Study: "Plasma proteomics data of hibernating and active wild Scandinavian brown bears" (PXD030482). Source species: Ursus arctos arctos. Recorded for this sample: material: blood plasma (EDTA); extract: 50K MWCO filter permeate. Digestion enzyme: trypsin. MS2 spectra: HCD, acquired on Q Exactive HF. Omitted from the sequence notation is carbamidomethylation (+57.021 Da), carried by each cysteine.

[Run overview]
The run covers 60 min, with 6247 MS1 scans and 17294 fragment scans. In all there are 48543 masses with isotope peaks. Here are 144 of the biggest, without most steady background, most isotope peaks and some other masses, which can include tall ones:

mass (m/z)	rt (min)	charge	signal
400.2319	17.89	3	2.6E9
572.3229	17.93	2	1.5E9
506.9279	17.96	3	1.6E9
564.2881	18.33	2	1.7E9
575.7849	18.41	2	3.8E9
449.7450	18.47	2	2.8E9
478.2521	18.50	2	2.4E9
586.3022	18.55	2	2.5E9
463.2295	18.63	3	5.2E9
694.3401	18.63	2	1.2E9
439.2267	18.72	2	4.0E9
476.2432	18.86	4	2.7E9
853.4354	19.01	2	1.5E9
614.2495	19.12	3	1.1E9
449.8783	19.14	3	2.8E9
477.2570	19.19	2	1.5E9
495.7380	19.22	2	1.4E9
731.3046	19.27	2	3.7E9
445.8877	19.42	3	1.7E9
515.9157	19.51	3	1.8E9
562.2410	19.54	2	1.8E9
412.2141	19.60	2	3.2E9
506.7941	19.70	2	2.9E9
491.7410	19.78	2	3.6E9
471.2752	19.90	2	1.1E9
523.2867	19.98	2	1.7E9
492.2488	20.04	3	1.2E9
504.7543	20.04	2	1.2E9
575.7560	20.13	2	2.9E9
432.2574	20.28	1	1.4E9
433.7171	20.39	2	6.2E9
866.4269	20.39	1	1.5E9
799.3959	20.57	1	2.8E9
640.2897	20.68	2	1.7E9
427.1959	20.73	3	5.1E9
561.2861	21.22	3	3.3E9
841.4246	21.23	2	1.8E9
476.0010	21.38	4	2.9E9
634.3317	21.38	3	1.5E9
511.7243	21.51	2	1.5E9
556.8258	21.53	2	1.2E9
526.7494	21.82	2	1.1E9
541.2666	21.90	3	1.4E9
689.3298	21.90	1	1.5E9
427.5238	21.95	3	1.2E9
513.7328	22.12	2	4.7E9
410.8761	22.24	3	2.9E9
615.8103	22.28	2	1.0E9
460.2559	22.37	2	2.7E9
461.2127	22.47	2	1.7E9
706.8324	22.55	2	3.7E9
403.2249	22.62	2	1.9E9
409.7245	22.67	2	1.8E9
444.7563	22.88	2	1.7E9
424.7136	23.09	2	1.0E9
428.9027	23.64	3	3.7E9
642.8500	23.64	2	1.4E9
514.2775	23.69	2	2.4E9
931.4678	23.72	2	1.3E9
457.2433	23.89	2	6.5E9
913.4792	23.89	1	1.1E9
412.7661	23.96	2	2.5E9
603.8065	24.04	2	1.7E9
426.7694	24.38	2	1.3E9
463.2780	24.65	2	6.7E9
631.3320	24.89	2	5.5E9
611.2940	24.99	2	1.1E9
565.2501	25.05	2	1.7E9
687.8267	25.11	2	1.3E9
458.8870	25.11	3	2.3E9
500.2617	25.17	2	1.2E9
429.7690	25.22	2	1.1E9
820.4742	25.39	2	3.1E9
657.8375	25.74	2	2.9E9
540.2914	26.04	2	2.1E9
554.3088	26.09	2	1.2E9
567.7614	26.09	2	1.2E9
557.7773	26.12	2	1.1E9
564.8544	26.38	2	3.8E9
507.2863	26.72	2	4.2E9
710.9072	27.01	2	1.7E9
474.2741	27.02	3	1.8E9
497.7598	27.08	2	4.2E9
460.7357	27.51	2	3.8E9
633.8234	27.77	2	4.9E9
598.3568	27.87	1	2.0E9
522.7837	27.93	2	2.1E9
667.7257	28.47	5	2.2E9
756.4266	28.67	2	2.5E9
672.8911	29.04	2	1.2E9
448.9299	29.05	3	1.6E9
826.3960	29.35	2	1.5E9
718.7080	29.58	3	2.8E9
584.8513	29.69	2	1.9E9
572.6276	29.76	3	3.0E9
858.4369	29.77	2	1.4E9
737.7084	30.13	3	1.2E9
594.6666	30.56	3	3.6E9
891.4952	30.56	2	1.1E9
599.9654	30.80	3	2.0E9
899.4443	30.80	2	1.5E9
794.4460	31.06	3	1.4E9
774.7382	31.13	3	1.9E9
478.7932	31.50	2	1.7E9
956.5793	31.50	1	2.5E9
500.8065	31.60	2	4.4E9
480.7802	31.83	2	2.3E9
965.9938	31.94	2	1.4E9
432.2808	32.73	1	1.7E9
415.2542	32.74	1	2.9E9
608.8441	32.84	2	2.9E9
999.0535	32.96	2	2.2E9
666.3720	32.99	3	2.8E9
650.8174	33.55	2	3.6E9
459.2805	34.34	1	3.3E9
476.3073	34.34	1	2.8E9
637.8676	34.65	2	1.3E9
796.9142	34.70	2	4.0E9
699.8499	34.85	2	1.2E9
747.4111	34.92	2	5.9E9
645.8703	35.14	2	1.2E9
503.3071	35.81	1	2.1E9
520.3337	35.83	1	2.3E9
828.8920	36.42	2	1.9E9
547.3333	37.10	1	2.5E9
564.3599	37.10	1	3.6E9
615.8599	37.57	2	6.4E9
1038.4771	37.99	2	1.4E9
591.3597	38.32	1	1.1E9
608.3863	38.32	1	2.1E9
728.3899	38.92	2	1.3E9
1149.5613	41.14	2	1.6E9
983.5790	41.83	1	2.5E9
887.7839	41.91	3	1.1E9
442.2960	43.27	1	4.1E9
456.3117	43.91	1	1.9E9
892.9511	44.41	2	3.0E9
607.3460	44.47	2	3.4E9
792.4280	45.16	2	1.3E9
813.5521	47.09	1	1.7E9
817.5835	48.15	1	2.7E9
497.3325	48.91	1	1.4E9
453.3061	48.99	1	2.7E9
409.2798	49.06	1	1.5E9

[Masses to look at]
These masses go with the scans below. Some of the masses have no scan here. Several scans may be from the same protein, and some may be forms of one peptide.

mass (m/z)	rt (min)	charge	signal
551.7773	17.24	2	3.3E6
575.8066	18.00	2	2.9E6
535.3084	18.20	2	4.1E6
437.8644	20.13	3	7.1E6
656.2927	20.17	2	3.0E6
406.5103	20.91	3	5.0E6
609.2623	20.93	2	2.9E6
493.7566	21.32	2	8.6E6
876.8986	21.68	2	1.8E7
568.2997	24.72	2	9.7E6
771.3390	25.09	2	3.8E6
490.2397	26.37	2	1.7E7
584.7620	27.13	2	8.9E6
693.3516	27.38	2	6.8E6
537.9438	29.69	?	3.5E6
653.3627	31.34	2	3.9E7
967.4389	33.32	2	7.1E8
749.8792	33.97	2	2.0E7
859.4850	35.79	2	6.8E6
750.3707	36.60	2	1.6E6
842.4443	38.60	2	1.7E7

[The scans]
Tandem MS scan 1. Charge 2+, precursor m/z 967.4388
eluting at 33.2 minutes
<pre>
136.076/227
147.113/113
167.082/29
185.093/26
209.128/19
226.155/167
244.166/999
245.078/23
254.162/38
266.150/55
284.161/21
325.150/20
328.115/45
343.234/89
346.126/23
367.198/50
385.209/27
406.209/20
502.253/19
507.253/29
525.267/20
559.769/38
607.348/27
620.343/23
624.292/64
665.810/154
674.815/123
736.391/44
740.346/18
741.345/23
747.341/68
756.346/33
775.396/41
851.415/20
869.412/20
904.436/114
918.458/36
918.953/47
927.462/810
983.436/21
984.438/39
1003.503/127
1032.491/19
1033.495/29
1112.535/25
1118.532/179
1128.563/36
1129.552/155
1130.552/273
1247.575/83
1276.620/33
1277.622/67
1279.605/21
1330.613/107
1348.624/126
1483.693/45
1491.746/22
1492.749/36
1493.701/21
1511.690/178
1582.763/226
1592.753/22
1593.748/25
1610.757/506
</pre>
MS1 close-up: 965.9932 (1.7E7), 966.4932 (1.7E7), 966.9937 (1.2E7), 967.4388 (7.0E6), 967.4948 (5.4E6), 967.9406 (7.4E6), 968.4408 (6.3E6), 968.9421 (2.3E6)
Peak annotations: no assignments
Leading candidate: none found

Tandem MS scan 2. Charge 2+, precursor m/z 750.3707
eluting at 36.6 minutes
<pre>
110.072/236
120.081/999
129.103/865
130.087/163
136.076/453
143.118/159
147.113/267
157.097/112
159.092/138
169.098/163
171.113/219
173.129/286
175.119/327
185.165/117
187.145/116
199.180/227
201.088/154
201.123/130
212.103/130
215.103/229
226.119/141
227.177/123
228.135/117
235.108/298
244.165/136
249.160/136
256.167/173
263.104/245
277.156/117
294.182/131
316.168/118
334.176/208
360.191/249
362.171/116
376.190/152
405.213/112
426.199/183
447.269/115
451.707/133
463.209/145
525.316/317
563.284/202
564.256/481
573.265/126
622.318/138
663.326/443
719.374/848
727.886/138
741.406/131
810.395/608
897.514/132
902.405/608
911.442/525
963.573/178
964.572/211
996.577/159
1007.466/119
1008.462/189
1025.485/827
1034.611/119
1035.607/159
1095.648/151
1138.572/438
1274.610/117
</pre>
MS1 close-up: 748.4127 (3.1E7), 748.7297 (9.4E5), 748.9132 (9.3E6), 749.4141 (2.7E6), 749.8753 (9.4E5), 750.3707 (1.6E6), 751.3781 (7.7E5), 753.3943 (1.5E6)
Peak annotations: {"175.119": "y1", "463.209": "y3", "564.256": "y4", "663.326": "y5", "810.395": "y6", "911.442": "y7", "1025.485": "y8", "1138.572": "y9", "215.103": "b2", "362.171": "b3", "1007.466": "y8-H2O", "1008.462": "y8-NH3", "334.176": "a3", "376.190": "int. N[+0.9840]FL", "120.081": "F immonium"}
Leading candidate: VN[+0.9840]FLNTFVTCQR
Certainty: 98%

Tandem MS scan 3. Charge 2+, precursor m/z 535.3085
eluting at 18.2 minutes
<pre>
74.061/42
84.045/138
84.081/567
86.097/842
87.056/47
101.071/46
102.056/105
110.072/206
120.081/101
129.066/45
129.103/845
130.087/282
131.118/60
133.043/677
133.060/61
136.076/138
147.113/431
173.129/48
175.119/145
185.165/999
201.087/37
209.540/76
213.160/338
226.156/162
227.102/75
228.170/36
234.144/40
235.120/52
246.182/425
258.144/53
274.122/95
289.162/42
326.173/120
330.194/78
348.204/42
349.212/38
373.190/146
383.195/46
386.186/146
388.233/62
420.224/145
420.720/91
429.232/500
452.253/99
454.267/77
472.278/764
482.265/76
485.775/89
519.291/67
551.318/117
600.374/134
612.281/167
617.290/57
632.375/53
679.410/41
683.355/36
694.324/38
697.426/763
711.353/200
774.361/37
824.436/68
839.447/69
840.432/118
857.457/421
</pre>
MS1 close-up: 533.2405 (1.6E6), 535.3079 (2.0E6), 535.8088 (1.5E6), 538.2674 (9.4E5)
Peak annotations: {"147.113": "y1", "246.182": "y2", "472.278": "y4", "600.374": "y5", "697.426": "y6", "857.457": "y7", "429.232": "y7 2+", "485.775": "y8 2+", "213.160": "b2", "373.190": "b3", "348.204": "b6 2+", "824.436": "b7", "129.103": "y1-H2O", "130.087": "y1-NH3", "228.170": "y2-H2O", "454.267": "y4-H2O", "679.410": "y6-H2O", "839.447": "y7-H2O", "840.432": "y7-NH3", "420.224": "y7-H2O 2+", "420.720": "y7-NH3 2+", "185.165": "a2", "226.156": "int. PK", "227.102": "int. PE", "274.122": "int. IC", "326.173": "int. PEV", "386.186": "int. CPK", "452.253": "int. PKPE", "551.318": "int. PKPEV", "84.045": "E-H2O immonium", "84.081": "K-NH3 immonium", "86.097": "L/I immonium", "102.056": "E immonium", "133.043": "C(cam) immonium"}
Leading candidate: VICPKPEVK
Certainty: 99%

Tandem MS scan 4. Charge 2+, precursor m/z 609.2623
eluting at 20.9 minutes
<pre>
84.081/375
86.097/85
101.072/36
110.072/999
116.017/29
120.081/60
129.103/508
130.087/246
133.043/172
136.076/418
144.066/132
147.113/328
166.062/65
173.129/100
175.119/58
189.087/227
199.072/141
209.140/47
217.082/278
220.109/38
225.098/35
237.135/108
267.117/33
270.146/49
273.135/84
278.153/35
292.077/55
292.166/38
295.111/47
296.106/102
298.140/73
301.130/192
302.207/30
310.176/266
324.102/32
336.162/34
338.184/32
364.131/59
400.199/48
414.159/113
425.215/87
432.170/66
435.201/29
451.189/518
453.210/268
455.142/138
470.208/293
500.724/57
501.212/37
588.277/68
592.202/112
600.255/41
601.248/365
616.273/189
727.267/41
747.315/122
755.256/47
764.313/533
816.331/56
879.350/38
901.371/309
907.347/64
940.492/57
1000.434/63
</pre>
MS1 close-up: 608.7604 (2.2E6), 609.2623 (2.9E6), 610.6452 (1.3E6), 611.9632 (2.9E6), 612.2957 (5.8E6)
Peak annotations: {"147.113": "y1", "310.176": "y2", "470.208": "y3", "601.248": "y4", "301.130": "y4 2+", "764.313": "y5", "901.371": "y6", "451.189": "y6 2+", "1000.434": "y7", "500.724": "y7 2+", "217.082": "b2", "453.210": "b4", "616.273": "b5", "747.315": "b6", "907.347": "b7", "129.103": "y1-H2O", "130.087": "y1-NH3", "292.166": "y2-H2O", "199.072": "b2-H2O", "298.140": "b3-H2O", "435.201": "b4-H2O", "189.087": "a2", "425.215": "a4", "588.277": "a5", "879.350": "a7", "209.140": "int. VH-CO", "237.135": "int. VH", "267.117": "int. YM-CO", "292.077": "int. MC", "295.111": "int. YM", "296.106": "int. CY-CO", "324.102": "int. CY", "338.184": "int. TVH", "400.199": "int. VHY", "432.170": "int. HYM", "455.142": "int. YMC", "592.202": "int. HYMC", "84.081": "K-NH3 immonium", "110.072": "H immonium", "133.043": "C(cam) immonium", "136.076": "Y immonium"}
Leading candidate: DTVHYMCYK as its M+1 isotope
Certainty: 99%

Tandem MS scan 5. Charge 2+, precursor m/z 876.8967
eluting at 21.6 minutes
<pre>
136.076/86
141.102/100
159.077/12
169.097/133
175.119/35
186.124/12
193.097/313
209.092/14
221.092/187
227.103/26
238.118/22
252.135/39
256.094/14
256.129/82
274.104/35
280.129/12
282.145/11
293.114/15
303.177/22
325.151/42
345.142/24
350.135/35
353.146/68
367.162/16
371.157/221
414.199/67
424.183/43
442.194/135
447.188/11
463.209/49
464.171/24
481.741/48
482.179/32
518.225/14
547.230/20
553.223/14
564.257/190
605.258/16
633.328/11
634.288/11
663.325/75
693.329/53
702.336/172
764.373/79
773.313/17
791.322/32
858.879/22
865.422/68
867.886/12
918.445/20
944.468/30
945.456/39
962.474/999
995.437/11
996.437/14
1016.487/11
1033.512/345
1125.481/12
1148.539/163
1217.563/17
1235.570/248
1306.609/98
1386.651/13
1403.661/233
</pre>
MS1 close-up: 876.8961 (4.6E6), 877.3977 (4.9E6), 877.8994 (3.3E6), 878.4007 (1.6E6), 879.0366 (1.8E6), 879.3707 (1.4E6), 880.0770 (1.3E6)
Peak annotations: {"175.119": "y1", "303.177": "y2", "463.209": "y3", "564.257": "y4", "663.325": "y5", "764.373": "y6", "865.422": "y7", "962.474": "y8", "481.741": "y8 2+", "1033.512": "y9", "1148.539": "y10", "1235.570": "y11", "1306.609": "y12", "1403.661": "y13", "702.336": "y13 2+", "221.092": "b2", "350.135": "b3", "447.188": "b4", "518.225": "b5", "605.258": "b6", "791.322": "b8", "547.230": "y4-NH3", "944.468": "y8-H2O", "945.456": "y8-NH3", "1016.487": "y9-NH3", "1217.563": "y11-H2O", "693.329": "y13-H2O 2+", "773.313": "b8-H2O", "193.097": "a2", "867.886": "p-H2O 2+", "141.102": "int. PA-CO", "159.077": "int. AS", "169.097": "int. PA", "209.092": "int. EP-H2O", "227.103": "int. EP", "238.118": "int. PAS-H2O", "256.094": "int. ASD-H2O", "256.129": "int. PAS", "274.104": "int. ASD", "293.114": "int. YE", "345.142": "int. ASDA", "371.157": "int. PASD", "442.194": "int. PASDA", "136.076": "Y immonium"}
Leading candidate: GYEPASDAPTTVTCQR
Certainty: 99%

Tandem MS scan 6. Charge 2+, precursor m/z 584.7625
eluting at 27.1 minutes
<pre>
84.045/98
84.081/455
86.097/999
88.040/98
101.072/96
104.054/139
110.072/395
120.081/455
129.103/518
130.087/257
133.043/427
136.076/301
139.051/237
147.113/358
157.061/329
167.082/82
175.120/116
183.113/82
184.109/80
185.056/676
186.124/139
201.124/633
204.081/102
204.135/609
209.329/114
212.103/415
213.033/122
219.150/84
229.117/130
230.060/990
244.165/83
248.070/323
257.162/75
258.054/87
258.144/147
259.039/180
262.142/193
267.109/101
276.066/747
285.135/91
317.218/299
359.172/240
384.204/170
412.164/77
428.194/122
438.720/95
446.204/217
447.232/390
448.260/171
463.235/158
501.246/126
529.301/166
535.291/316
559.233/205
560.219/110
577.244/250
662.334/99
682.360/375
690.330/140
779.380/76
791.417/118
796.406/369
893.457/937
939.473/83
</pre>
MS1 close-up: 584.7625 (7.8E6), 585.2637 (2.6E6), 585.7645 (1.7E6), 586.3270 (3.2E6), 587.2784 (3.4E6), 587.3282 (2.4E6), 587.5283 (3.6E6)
Peak annotations: {"147.113": "y1", "204.135": "y2", "317.218": "y3", "448.260": "y4", "535.291": "y5", "682.360": "y6", "796.406": "y7", "893.457": "y8", "447.232": "y8 2+", "276.066": "b2", "129.103": "y1-H2O", "130.087": "y1-NH3", "186.124": "y2-H2O", "779.380": "y7-NH3", "438.720": "y8-NH3 2+", "258.054": "b2-H2O", "133.043": "a1", "248.070": "a2", "184.109": "int. PN-CO", "212.103": "int. PN", "359.172": "int. PNF", "446.204": "int. PNFS", "577.244": "int. PNFSM", "690.330": "int. PNFSMI", "84.081": "K-NH3 immonium", "86.097": "L/I immonium", "88.040": "D immonium", "104.054": "M immonium", "120.081": "F immonium"}
Leading candidate: CDPNFSMIGK
Certainty: 99%

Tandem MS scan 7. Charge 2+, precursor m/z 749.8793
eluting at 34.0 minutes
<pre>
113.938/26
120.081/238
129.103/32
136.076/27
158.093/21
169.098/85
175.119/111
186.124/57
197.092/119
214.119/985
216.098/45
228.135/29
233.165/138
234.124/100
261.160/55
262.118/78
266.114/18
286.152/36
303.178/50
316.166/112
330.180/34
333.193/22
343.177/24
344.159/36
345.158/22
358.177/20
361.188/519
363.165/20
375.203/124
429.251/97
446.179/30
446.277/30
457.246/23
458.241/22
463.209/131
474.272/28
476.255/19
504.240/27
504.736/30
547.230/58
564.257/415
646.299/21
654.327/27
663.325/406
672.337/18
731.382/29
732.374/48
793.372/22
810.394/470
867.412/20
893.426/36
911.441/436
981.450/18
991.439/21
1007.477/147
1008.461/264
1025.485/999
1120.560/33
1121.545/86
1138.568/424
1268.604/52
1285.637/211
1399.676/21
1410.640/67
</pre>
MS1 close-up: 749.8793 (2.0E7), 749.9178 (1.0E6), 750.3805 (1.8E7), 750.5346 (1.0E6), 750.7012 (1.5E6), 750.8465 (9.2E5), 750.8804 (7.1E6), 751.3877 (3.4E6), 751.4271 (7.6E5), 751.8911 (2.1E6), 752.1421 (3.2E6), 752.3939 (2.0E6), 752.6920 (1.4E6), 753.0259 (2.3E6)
Against scan 2, this peptide measures about 0.98 Da lighter. Recurring here: that scan's y1, y3, y4, y5, y6, y7, y8 and y9. Shifted by that mass: scan 2's b2 to 214.119, b3 to 361.188.
Peak annotations: {"175.119": "y1", "303.178": "y2", "463.209": "y3", "564.257": "y4", "663.325": "y5", "810.394": "y6", "911.441": "y7", "1025.485": "y8", "1138.568": "y9", "1285.637": "y10", "1399.676": "y11", "214.119": "b2", "361.188": "b3", "474.272": "b4", "158.093": "y1-NH3", "286.152": "y2-NH3", "446.179": "y3-NH3", "547.230": "y4-NH3", "646.299": "y5-NH3", "793.372": "y6-NH3", "893.426": "y7-H2O", "1007.477": "y8-H2O", "1008.461": "y8-NH3", "504.240": "y8-H2O 2+", "504.736": "y8-NH3 2+", "1120.560": "y9-H2O", "1121.545": "y9-NH3", "1268.604": "y10-NH3", "197.092": "b2-NH3", "343.177": "b3-H2O", "344.159": "b3-NH3", "457.246": "b4-NH3", "672.337": "b6-NH3", "186.124": "a2", "333.193": "a3", "446.277": "a4", "216.098": "int. NT", "228.135": "int. LN", "233.165": "int. FL-CO", "234.124": "int. NF-CO", "261.160": "int. FL", "262.118": "int. NF", "345.158": "int. NTF-H2O", "363.165": "int. NTF", "375.203": "int. NFL", "120.081": "F immonium"}
Leading candidate: VNFLNTFVTCQR
Certainty: 99%

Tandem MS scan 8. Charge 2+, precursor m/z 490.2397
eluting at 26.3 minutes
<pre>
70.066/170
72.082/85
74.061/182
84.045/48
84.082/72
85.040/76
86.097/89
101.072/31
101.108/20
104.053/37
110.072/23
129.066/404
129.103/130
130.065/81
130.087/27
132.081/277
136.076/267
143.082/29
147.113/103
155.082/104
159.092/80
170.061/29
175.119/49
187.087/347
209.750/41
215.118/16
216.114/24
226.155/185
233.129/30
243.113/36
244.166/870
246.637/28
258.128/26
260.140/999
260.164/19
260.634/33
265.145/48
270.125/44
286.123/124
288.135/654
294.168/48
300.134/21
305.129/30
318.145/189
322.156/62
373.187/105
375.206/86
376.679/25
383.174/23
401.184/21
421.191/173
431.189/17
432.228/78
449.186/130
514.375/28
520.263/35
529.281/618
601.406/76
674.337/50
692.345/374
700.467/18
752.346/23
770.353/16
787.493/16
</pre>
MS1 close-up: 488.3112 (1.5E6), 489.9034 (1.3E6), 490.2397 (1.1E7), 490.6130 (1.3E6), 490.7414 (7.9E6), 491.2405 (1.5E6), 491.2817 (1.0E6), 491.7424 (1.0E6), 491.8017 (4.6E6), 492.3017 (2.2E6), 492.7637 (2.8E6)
Peak annotations: {"147.113": "y1", "244.166": "y2", "375.206": "y3", "432.228": "y4", "529.281": "y5", "265.145": "y5 2+", "692.345": "y6", "288.135": "b2", "129.103": "y1-H2O", "130.087": "y1-NH3", "226.155": "y2-H2O", "270.125": "b2-H2O", "74.061": "a1", "260.140": "a2", "155.082": "int. PG", "286.123": "int. PGM", "318.145": "int. YPG", "383.174": "int. PGMP", "449.186": "int. YPGM", "70.066": "P immonium", "84.082": "K-NH3 immonium", "101.108": "K immonium", "104.053": "M immonium", "136.076": "Y immonium", "159.092": "W immonium"}
Leading candidate: TWYPGMPK
Certainty: 99%

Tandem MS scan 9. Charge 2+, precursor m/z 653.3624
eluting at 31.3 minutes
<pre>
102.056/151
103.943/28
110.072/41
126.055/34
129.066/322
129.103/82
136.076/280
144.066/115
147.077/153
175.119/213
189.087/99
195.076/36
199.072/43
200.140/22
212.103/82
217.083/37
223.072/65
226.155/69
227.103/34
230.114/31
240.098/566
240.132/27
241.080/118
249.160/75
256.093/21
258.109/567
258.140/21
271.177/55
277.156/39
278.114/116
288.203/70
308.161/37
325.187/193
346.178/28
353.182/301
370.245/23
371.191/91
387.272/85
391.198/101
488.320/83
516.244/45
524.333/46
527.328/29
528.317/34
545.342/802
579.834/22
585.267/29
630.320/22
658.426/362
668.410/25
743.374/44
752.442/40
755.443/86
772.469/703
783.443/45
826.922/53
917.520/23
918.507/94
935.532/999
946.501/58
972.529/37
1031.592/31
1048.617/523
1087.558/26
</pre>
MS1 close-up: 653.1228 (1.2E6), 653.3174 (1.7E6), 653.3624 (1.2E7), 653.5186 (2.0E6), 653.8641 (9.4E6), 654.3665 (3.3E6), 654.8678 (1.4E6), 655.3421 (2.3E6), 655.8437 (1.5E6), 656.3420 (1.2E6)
Peak annotations: {"175.119": "y1", "288.203": "y2", "387.272": "y3", "488.320": "y4", "545.342": "y5", "658.426": "y6", "772.469": "y7", "935.532": "y8", "1048.617": "y9", "258.109": "b2", "371.191": "b3", "271.177": "y2-NH3", "370.245": "y3-NH3", "527.328": "y5-H2O", "528.317": "y5-NH3", "755.443": "y7-NH3", "917.520": "y8-H2O", "918.507": "y8-NH3", "1031.592": "y9-NH3", "579.834": "y10-H2O 2+", "240.098": "b2-H2O", "241.080": "b2-NH3", "353.182": "b3-H2O", "516.244": "b4-H2O", "743.374": "b6-H2O", "102.056": "a1", "230.114": "a2", "249.160": "int. IY-CO", "277.156": "int. IY", "278.114": "int. YN", "391.198": "int. IYN", "136.076": "Y immonium"}
Leading candidate: EQIYNIGTVLR
Certainty: 99%

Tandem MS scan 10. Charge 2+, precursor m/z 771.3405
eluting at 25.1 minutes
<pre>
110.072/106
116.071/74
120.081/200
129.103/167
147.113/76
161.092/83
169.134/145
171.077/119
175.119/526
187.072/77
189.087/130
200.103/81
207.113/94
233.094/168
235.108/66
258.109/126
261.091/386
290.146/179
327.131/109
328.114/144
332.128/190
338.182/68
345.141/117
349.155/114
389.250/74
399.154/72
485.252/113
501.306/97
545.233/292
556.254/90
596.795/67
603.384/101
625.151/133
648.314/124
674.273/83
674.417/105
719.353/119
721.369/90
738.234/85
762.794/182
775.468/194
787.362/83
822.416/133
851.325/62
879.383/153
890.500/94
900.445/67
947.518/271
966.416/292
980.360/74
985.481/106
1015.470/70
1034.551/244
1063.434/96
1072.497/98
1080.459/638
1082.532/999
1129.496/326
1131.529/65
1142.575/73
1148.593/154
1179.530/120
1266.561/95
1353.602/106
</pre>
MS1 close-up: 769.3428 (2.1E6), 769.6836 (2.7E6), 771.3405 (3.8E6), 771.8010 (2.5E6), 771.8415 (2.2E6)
Peak annotations: {"175.119": "y1", "338.182": "y2", "485.252": "y3", "648.314": "y4", "719.353": "y5", "879.383": "y6", "966.416": "y7", "1080.459": "y8", "1179.530": "y9", "1266.561": "y10", "1353.602": "y11", "189.087": "b2", "1063.434": "y8-NH3", "171.077": "b2-H2O", "258.109": "b3-H2O", "345.141": "b4-H2O", "161.092": "a2", "120.081": "F immonium"}
Leading candidate: STSSVNSCAYFYR
Certainty: 99%
Probably co-isolated: MEAQPYTTMTNVR, charge 2, m/z 771.36; its peaks: b2 261.091, b3 332.128, y6 721.369, y7 822.416, y8 985.481, y9 1082.532

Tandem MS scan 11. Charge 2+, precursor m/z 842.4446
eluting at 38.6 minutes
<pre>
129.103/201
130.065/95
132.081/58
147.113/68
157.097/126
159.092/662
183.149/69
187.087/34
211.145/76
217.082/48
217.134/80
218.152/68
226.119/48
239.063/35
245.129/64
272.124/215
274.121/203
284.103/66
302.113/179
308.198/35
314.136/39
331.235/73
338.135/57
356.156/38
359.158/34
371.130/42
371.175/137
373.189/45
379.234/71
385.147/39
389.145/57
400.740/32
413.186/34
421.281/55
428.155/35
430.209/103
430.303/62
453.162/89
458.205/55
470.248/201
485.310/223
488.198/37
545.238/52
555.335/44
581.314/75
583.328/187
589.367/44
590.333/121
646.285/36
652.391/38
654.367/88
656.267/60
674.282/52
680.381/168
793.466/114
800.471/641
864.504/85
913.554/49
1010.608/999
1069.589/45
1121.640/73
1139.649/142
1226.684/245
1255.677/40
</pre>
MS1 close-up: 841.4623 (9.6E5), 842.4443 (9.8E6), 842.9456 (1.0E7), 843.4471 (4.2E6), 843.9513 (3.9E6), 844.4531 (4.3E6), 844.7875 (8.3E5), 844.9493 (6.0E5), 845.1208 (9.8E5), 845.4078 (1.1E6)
Peak annotations: {"147.113": "y1", "218.152": "y2", "331.235": "y3", "430.303": "y4", "590.333": "y5", "800.471": "y7", "400.740": "y7 2+", "913.554": "y8", "1010.608": "y9", "1139.649": "y10", "1226.684": "y11", "157.097": "b2", "272.124": "b3", "458.205": "b4", "545.238": "b5", "674.282": "b6", "1121.640": "y10-H2O", "656.267": "b6-H2O", "129.103": "a2", "430.209": "a4", "646.285": "a6", "183.149": "int. PL-CO", "211.145": "int. PL", "217.082": "int. SE", "274.121": "int. WS", "302.113": "int. DW", "308.198": "int. PLP", "314.136": "int. SEP", "371.175": "int. PLC", "373.189": "int. LCV", "389.145": "int. DWS", "421.281": "int. PLPL", "581.314": "int. PLPLC", "583.328": "int. PLCVI", "654.367": "int. PLCVIA", "680.381": "int. PLPLCV", "159.092": "W immonium"}
Leading candidate: GVDWSEPLPLCVIAK
Certainty: 99%

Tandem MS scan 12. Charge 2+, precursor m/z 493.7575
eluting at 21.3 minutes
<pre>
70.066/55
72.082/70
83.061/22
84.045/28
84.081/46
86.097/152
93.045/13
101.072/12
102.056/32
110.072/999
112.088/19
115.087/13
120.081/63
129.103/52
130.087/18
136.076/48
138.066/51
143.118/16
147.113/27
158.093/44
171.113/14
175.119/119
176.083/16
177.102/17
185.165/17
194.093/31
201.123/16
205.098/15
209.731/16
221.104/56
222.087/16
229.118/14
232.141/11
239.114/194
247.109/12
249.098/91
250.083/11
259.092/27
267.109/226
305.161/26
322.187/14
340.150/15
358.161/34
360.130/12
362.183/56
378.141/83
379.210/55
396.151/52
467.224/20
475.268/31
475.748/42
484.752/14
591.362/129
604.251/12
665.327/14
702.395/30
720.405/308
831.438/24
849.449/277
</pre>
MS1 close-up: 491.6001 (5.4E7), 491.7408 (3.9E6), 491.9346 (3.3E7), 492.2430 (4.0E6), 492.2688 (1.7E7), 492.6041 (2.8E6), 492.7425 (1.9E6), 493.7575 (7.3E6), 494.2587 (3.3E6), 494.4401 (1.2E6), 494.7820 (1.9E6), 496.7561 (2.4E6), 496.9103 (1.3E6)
Peak annotations: {"175.119": "y1", "322.187": "y2", "379.210": "y3", "591.362": "y5", "720.405": "y6", "849.449": "y7", "267.109": "b2", "396.151": "b3", "665.327": "b6", "158.093": "y1-NH3", "305.161": "y2-NH3", "362.183": "y3-NH3", "475.268": "y4-NH3", "702.395": "y6-H2O", "831.438": "y7-H2O", "249.098": "b2-H2O", "378.141": "b3-H2O", "239.114": "a2", "484.752": "p-H2O 2+", "143.118": "int. IG-CO", "171.113": "int. IG", "177.102": "int. GF-CO", "201.123": "int. EV-CO", "205.098": "int. GF", "229.118": "int. EV", "259.092": "int. EE", "340.150": "int. EEV-H2O", "358.161": "int. EEV", "72.082": "V immonium", "84.045": "E-H2O immonium", "86.097": "L/I immonium", "102.056": "E immonium", "110.072": "H immonium", "112.088": "R-NH3 immonium", "120.081": "F immonium"}
Leading candidate: HEEVIGFR
Certainty: 99%

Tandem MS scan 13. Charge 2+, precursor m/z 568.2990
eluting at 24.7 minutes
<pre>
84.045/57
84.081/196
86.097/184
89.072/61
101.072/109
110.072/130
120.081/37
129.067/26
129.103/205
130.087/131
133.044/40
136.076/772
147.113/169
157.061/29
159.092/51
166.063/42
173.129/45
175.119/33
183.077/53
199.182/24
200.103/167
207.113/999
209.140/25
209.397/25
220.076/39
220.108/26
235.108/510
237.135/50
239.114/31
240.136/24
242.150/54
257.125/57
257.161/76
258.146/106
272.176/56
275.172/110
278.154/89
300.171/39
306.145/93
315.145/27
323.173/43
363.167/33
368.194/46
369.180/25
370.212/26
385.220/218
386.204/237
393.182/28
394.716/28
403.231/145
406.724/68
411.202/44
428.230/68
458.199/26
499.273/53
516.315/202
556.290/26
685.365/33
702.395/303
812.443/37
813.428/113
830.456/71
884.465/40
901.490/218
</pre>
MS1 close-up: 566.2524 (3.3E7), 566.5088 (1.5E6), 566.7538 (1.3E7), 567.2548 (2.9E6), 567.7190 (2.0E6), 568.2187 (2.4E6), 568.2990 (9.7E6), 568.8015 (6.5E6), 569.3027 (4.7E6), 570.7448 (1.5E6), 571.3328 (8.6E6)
Peak annotations: {"147.113": "y1", "275.172": "y2", "403.231": "y3", "516.315": "y4", "702.395": "y5", "830.456": "y6", "901.490": "y7", "235.108": "b2", "306.145": "b3", "129.103": "y1-H2O", "130.087": "y1-NH3", "257.161": "y2-H2O", "258.146": "y2-NH3", "385.220": "y3-H2O", "386.204": "y3-NH3", "685.365": "y5-NH3", "813.428": "y6-NH3", "884.465": "y7-NH3", "207.113": "a2", "278.154": "a3", "200.103": "int. AQ", "242.150": "int. IQ", "257.125": "int. QQ", "272.176": "int. WI-CO", "300.171": "int. WI", "315.145": "int. QW", "363.167": "int. YAQ", "370.212": "int. IQQ", "428.230": "int. QWI", "556.290": "int. QWIQ", "84.045": "Q-NH3 immonium", "84.081": "K-NH3 immonium", "86.097": "L/I immonium", "101.072": "Q immonium", "136.076": "Y immonium", "159.092": "W immonium"}
Leading candidate: AYAQWIQQK
Certainty: 99%

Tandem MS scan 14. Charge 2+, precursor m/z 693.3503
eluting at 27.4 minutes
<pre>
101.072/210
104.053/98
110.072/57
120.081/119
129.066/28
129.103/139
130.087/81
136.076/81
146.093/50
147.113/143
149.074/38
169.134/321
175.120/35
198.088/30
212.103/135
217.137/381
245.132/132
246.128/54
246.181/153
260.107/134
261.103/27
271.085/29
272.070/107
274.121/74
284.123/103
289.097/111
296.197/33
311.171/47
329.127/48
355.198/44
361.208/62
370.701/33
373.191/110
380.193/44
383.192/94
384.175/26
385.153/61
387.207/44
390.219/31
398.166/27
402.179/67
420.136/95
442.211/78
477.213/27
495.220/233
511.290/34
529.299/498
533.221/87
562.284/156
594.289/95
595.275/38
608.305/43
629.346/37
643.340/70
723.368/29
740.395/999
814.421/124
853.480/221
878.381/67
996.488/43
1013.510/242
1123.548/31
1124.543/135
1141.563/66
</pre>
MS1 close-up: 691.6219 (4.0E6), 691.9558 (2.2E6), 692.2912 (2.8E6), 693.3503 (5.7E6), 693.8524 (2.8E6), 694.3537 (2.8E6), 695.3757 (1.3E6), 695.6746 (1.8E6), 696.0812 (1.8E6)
Peak annotations: {"147.113": "y1", "246.181": "y2", "361.208": "y3", "529.299": "y5", "643.340": "y6", "740.395": "y7", "370.701": "y7 2+", "853.480": "y8", "1013.510": "y9", "1141.563": "y10", "245.132": "b2", "373.191": "b3", "533.221": "b4", "129.103": "y1-H2O", "130.087": "y1-NH3", "511.290": "y5-H2O", "723.368": "y7-NH3", "996.488": "y9-NH3", "1123.548": "y10-H2O", "1124.543": "y10-NH3", "562.284": "y10-H2O 2+", "217.137": "a2", "212.103": "int. PN", "246.128": "int. CL-CO", "260.107": "int. MQ", "261.103": "int. QC-CO", "274.121": "int. CL", "284.123": "int. PAD", "289.097": "int. QC", "380.193": "int. PNPA", "383.192": "int. PADV", "398.166": "int. NPAD", "402.179": "int. QCL", "420.136": "int. MQC", "495.220": "int. PNPAD", "594.289": "int. PNPADV", "101.072": "Q immonium", "104.053": "M immonium"}
Leading candidate: IMQCLPNPADVK
Certainty: 99%

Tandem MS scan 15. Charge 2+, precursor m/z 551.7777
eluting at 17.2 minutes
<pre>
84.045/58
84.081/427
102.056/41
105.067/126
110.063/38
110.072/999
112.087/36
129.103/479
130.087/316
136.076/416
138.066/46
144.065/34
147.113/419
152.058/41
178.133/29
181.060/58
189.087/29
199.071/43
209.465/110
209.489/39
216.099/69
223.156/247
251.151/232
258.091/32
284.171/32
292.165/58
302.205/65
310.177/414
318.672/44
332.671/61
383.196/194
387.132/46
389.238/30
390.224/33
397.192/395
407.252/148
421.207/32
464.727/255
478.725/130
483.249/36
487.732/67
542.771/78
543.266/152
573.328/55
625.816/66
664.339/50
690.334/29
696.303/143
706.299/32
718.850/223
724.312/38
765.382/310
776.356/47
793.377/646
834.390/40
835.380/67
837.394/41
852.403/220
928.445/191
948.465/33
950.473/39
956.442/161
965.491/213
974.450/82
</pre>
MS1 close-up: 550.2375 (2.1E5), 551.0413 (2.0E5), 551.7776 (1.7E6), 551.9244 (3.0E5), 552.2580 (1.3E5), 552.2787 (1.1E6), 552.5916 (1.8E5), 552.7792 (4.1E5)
Peak annotations: {"147.113": "y1", "310.177": "y2", "696.303": "y5", "852.403": "y6", "965.491": "y7", "483.249": "y7 2+", "251.151": "b2", "407.252": "b3", "664.339": "b5", "332.671": "b5 2+", "793.377": "b6", "397.192": "b6 2+", "956.442": "b7", "478.725": "b7 2+", "129.103": "y1-H2O", "130.087": "y1-NH3", "292.165": "y2-H2O", "421.207": "y3-H2O", "834.390": "y6-H2O", "835.380": "y6-NH3", "948.465": "y7-NH3", "389.238": "b3-H2O", "390.224": "b3-NH3", "776.356": "b6-NH3", "223.156": "a2", "765.382": "a6", "928.445": "a7", "542.771": "p-H2O 2+", "543.266": "p-NH3 2+", "258.091": "int. PC", "387.132": "int. PCE", "84.045": "E-H2O immonium", "84.081": "K-NH3 immonium", "102.056": "E immonium", "110.072": "H immonium", "112.087": "R-NH3 immonium", "136.076": "Y immonium"}
Leading candidate: HLRPCEYK
Certainty: 99%

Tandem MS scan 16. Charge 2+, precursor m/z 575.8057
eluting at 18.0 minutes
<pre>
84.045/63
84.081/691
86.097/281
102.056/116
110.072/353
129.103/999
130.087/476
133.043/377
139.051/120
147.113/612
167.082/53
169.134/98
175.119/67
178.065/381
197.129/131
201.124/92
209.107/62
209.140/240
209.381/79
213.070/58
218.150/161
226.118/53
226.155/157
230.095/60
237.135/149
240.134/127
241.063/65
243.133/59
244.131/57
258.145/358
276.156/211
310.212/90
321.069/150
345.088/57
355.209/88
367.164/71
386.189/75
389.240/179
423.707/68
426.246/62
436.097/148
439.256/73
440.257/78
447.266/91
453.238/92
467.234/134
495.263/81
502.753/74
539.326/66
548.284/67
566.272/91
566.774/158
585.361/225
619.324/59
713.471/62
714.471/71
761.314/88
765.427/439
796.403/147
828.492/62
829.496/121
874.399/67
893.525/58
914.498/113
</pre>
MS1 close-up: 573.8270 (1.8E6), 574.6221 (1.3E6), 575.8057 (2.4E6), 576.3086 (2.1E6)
Peak annotations: {"147.113": "y1", "218.150": "y2", "355.209": "y3", "426.246": "y4", "539.326": "y5", "765.427": "y7", "893.525": "y8", "447.266": "y8 2+", "386.189": "b3", "796.403": "b7", "467.234": "b8 2+", "502.753": "b9 2+", "129.103": "y1-H2O", "130.087": "y1-NH3", "201.124": "y2-NH3", "133.043": "a1", "230.095": "a2", "548.284": "int. PEIAH", "619.324": "int. PEIAHA", "84.045": "E-H2O immonium", "84.081": "K-NH3 immonium", "86.097": "L/I immonium", "102.056": "E immonium", "110.072": "H immonium"}
Leading candidate: CPKPEIAHAK
Certainty: 99%

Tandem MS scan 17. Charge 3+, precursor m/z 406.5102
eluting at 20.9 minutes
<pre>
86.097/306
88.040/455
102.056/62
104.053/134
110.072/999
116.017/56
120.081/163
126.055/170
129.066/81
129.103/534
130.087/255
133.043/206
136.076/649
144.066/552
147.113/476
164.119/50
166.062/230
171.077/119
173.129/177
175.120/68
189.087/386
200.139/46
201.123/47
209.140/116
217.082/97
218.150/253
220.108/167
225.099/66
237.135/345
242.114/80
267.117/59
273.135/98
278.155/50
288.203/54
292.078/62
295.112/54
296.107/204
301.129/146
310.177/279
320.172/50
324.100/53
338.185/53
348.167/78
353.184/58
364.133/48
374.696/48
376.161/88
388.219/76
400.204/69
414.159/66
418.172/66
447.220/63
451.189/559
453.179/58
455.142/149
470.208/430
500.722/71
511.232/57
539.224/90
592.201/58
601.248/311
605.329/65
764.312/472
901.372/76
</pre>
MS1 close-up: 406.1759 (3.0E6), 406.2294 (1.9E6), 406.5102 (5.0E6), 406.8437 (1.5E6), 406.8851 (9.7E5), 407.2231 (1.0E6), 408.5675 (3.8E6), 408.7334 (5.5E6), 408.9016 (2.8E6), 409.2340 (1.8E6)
Peak annotations: {"147.113": "y1", "310.177": "y2", "470.208": "y3", "601.248": "y4", "301.129": "y4 2+", "764.312": "y5", "901.372": "y6", "451.189": "y6 2+", "500.722": "y7 2+", "217.082": "b2", "129.103": "y1-H2O", "130.087": "y1-NH3", "453.179": "y3-NH3", "88.040": "a1", "189.087": "a2", "173.129": "int. TV-CO", "201.123": "int. TV", "209.140": "int. VH-CO", "237.135": "int. VH", "267.117": "int. YM-CO", "292.078": "int. MC", "295.112": "int. YM", "296.107": "int. CY-CO", "320.172": "int. TVH-H2O", "324.100": "int. CY", "338.185": "int. TVH", "455.142": "int. YMC", "592.201": "int. HYMC", "104.053": "M immonium", "110.072": "H immonium", "133.043": "C(cam) immonium", "136.076": "Y immonium"}
Leading candidate: DTVHYMCYK as its M+1 isotope
Certainty: 99%

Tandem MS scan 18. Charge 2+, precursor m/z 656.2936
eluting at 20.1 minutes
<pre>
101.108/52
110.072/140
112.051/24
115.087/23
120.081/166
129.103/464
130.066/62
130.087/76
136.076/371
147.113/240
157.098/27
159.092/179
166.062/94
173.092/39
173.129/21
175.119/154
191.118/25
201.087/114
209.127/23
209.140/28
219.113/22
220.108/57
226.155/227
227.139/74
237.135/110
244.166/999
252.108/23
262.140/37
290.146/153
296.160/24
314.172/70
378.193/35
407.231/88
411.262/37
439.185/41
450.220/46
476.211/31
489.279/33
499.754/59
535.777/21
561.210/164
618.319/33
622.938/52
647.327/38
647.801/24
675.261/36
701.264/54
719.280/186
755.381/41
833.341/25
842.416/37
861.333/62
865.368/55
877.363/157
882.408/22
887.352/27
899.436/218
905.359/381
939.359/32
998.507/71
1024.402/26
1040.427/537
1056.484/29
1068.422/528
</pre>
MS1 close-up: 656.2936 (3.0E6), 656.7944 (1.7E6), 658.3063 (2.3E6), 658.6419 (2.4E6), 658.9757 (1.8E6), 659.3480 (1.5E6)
Peak annotations: {"147.113": "y1", "244.166": "y2", "407.231": "y3", "561.210": "b4", "719.280": "b6", "905.359": "b7", "1068.422": "b8", "129.103": "y1-H2O", "130.087": "y1-NH3", "226.155": "y2-H2O", "227.139": "y2-NH3", "701.264": "b6-H2O", "887.352": "b7-H2O", "877.363": "a7", "1040.427": "a8", "101.108": "K immonium", "136.076": "Y immonium", "159.092": "W immonium"}
Leading candidate: CREDGTWYPK
Certainty: 99%

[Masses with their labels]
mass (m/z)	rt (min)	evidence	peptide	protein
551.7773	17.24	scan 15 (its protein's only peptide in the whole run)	HLRPCEYK	KNG1 (rests on one peptide)
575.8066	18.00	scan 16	CPKPEIAHAK	Complement component 4 binding protein alpha (A0A452S6A7)
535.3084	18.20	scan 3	VICPKPEVK	Complement component 4 binding protein alpha (A0A452S6A7)
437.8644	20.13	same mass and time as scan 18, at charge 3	CREDGTWYPK	Complement component 4 binding protein alpha (A0A452S6A7)
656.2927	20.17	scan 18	CREDGTWYPK	Complement component 4 binding protein alpha (A0A452S6A7)
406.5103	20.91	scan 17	DTVHYMCYK as its M+1 isotope	Complement component 4 binding protein alpha (A0A452S6A7)
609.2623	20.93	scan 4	DTVHYMCYK as its M+1 isotope	Complement component 4 binding protein alpha (A0A452S6A7)
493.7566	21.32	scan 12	HEEVIGFR	Complement component 4 binding protein alpha (A0A452S6A7)
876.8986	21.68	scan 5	GYEPASDAPTTVTCQR	Complement component 4 binding protein alpha (A0A452S6A7)
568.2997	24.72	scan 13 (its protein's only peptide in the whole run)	AYAQWIQQK	Ig-like domain-containing protein (A0A452U431) (rests on one peptide)
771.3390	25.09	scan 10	STSSVNSCAYFYR	Complement component 4 binding protein alpha (A0A452S6A7)
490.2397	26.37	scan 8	TWYPGMPK	a variant or close relative of Complement component 4 binding protein alpha (A0A452S6A7)
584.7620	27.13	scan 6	CDPNFSMIGK	Complement component 4 binding protein alpha (A0A452S6A7)
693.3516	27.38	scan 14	IMQCLPNPADVK	Complement component 4 binding protein alpha (A0A452S6A7)
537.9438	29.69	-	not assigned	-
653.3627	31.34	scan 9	EQIYNIGTVLR	Complement component 4 binding protein alpha (A0A452S6A7)
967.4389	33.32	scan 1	not assigned	-
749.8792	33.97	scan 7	VNFLNTFVTCQR	Complement component 4 binding protein alpha (A0A452S6A7)
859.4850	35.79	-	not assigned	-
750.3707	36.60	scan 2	VN[+0.9840]FLNTFVTCQR	Complement component 4 binding protein alpha (A0A452S6A7)
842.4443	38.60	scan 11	GVDWSEPLPLCVIAK	Complement component 4 binding protein alpha (A0A452S6A7)

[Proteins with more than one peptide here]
- Scans 2, 3, 4, 5, 6, 7, 8, 9, 10, 11, 12, 14, 16, 17 and 18: 13 peptides of Complement component 4 binding protein alpha (A0A452S6A7, Ursus americanus) or of its close relatives.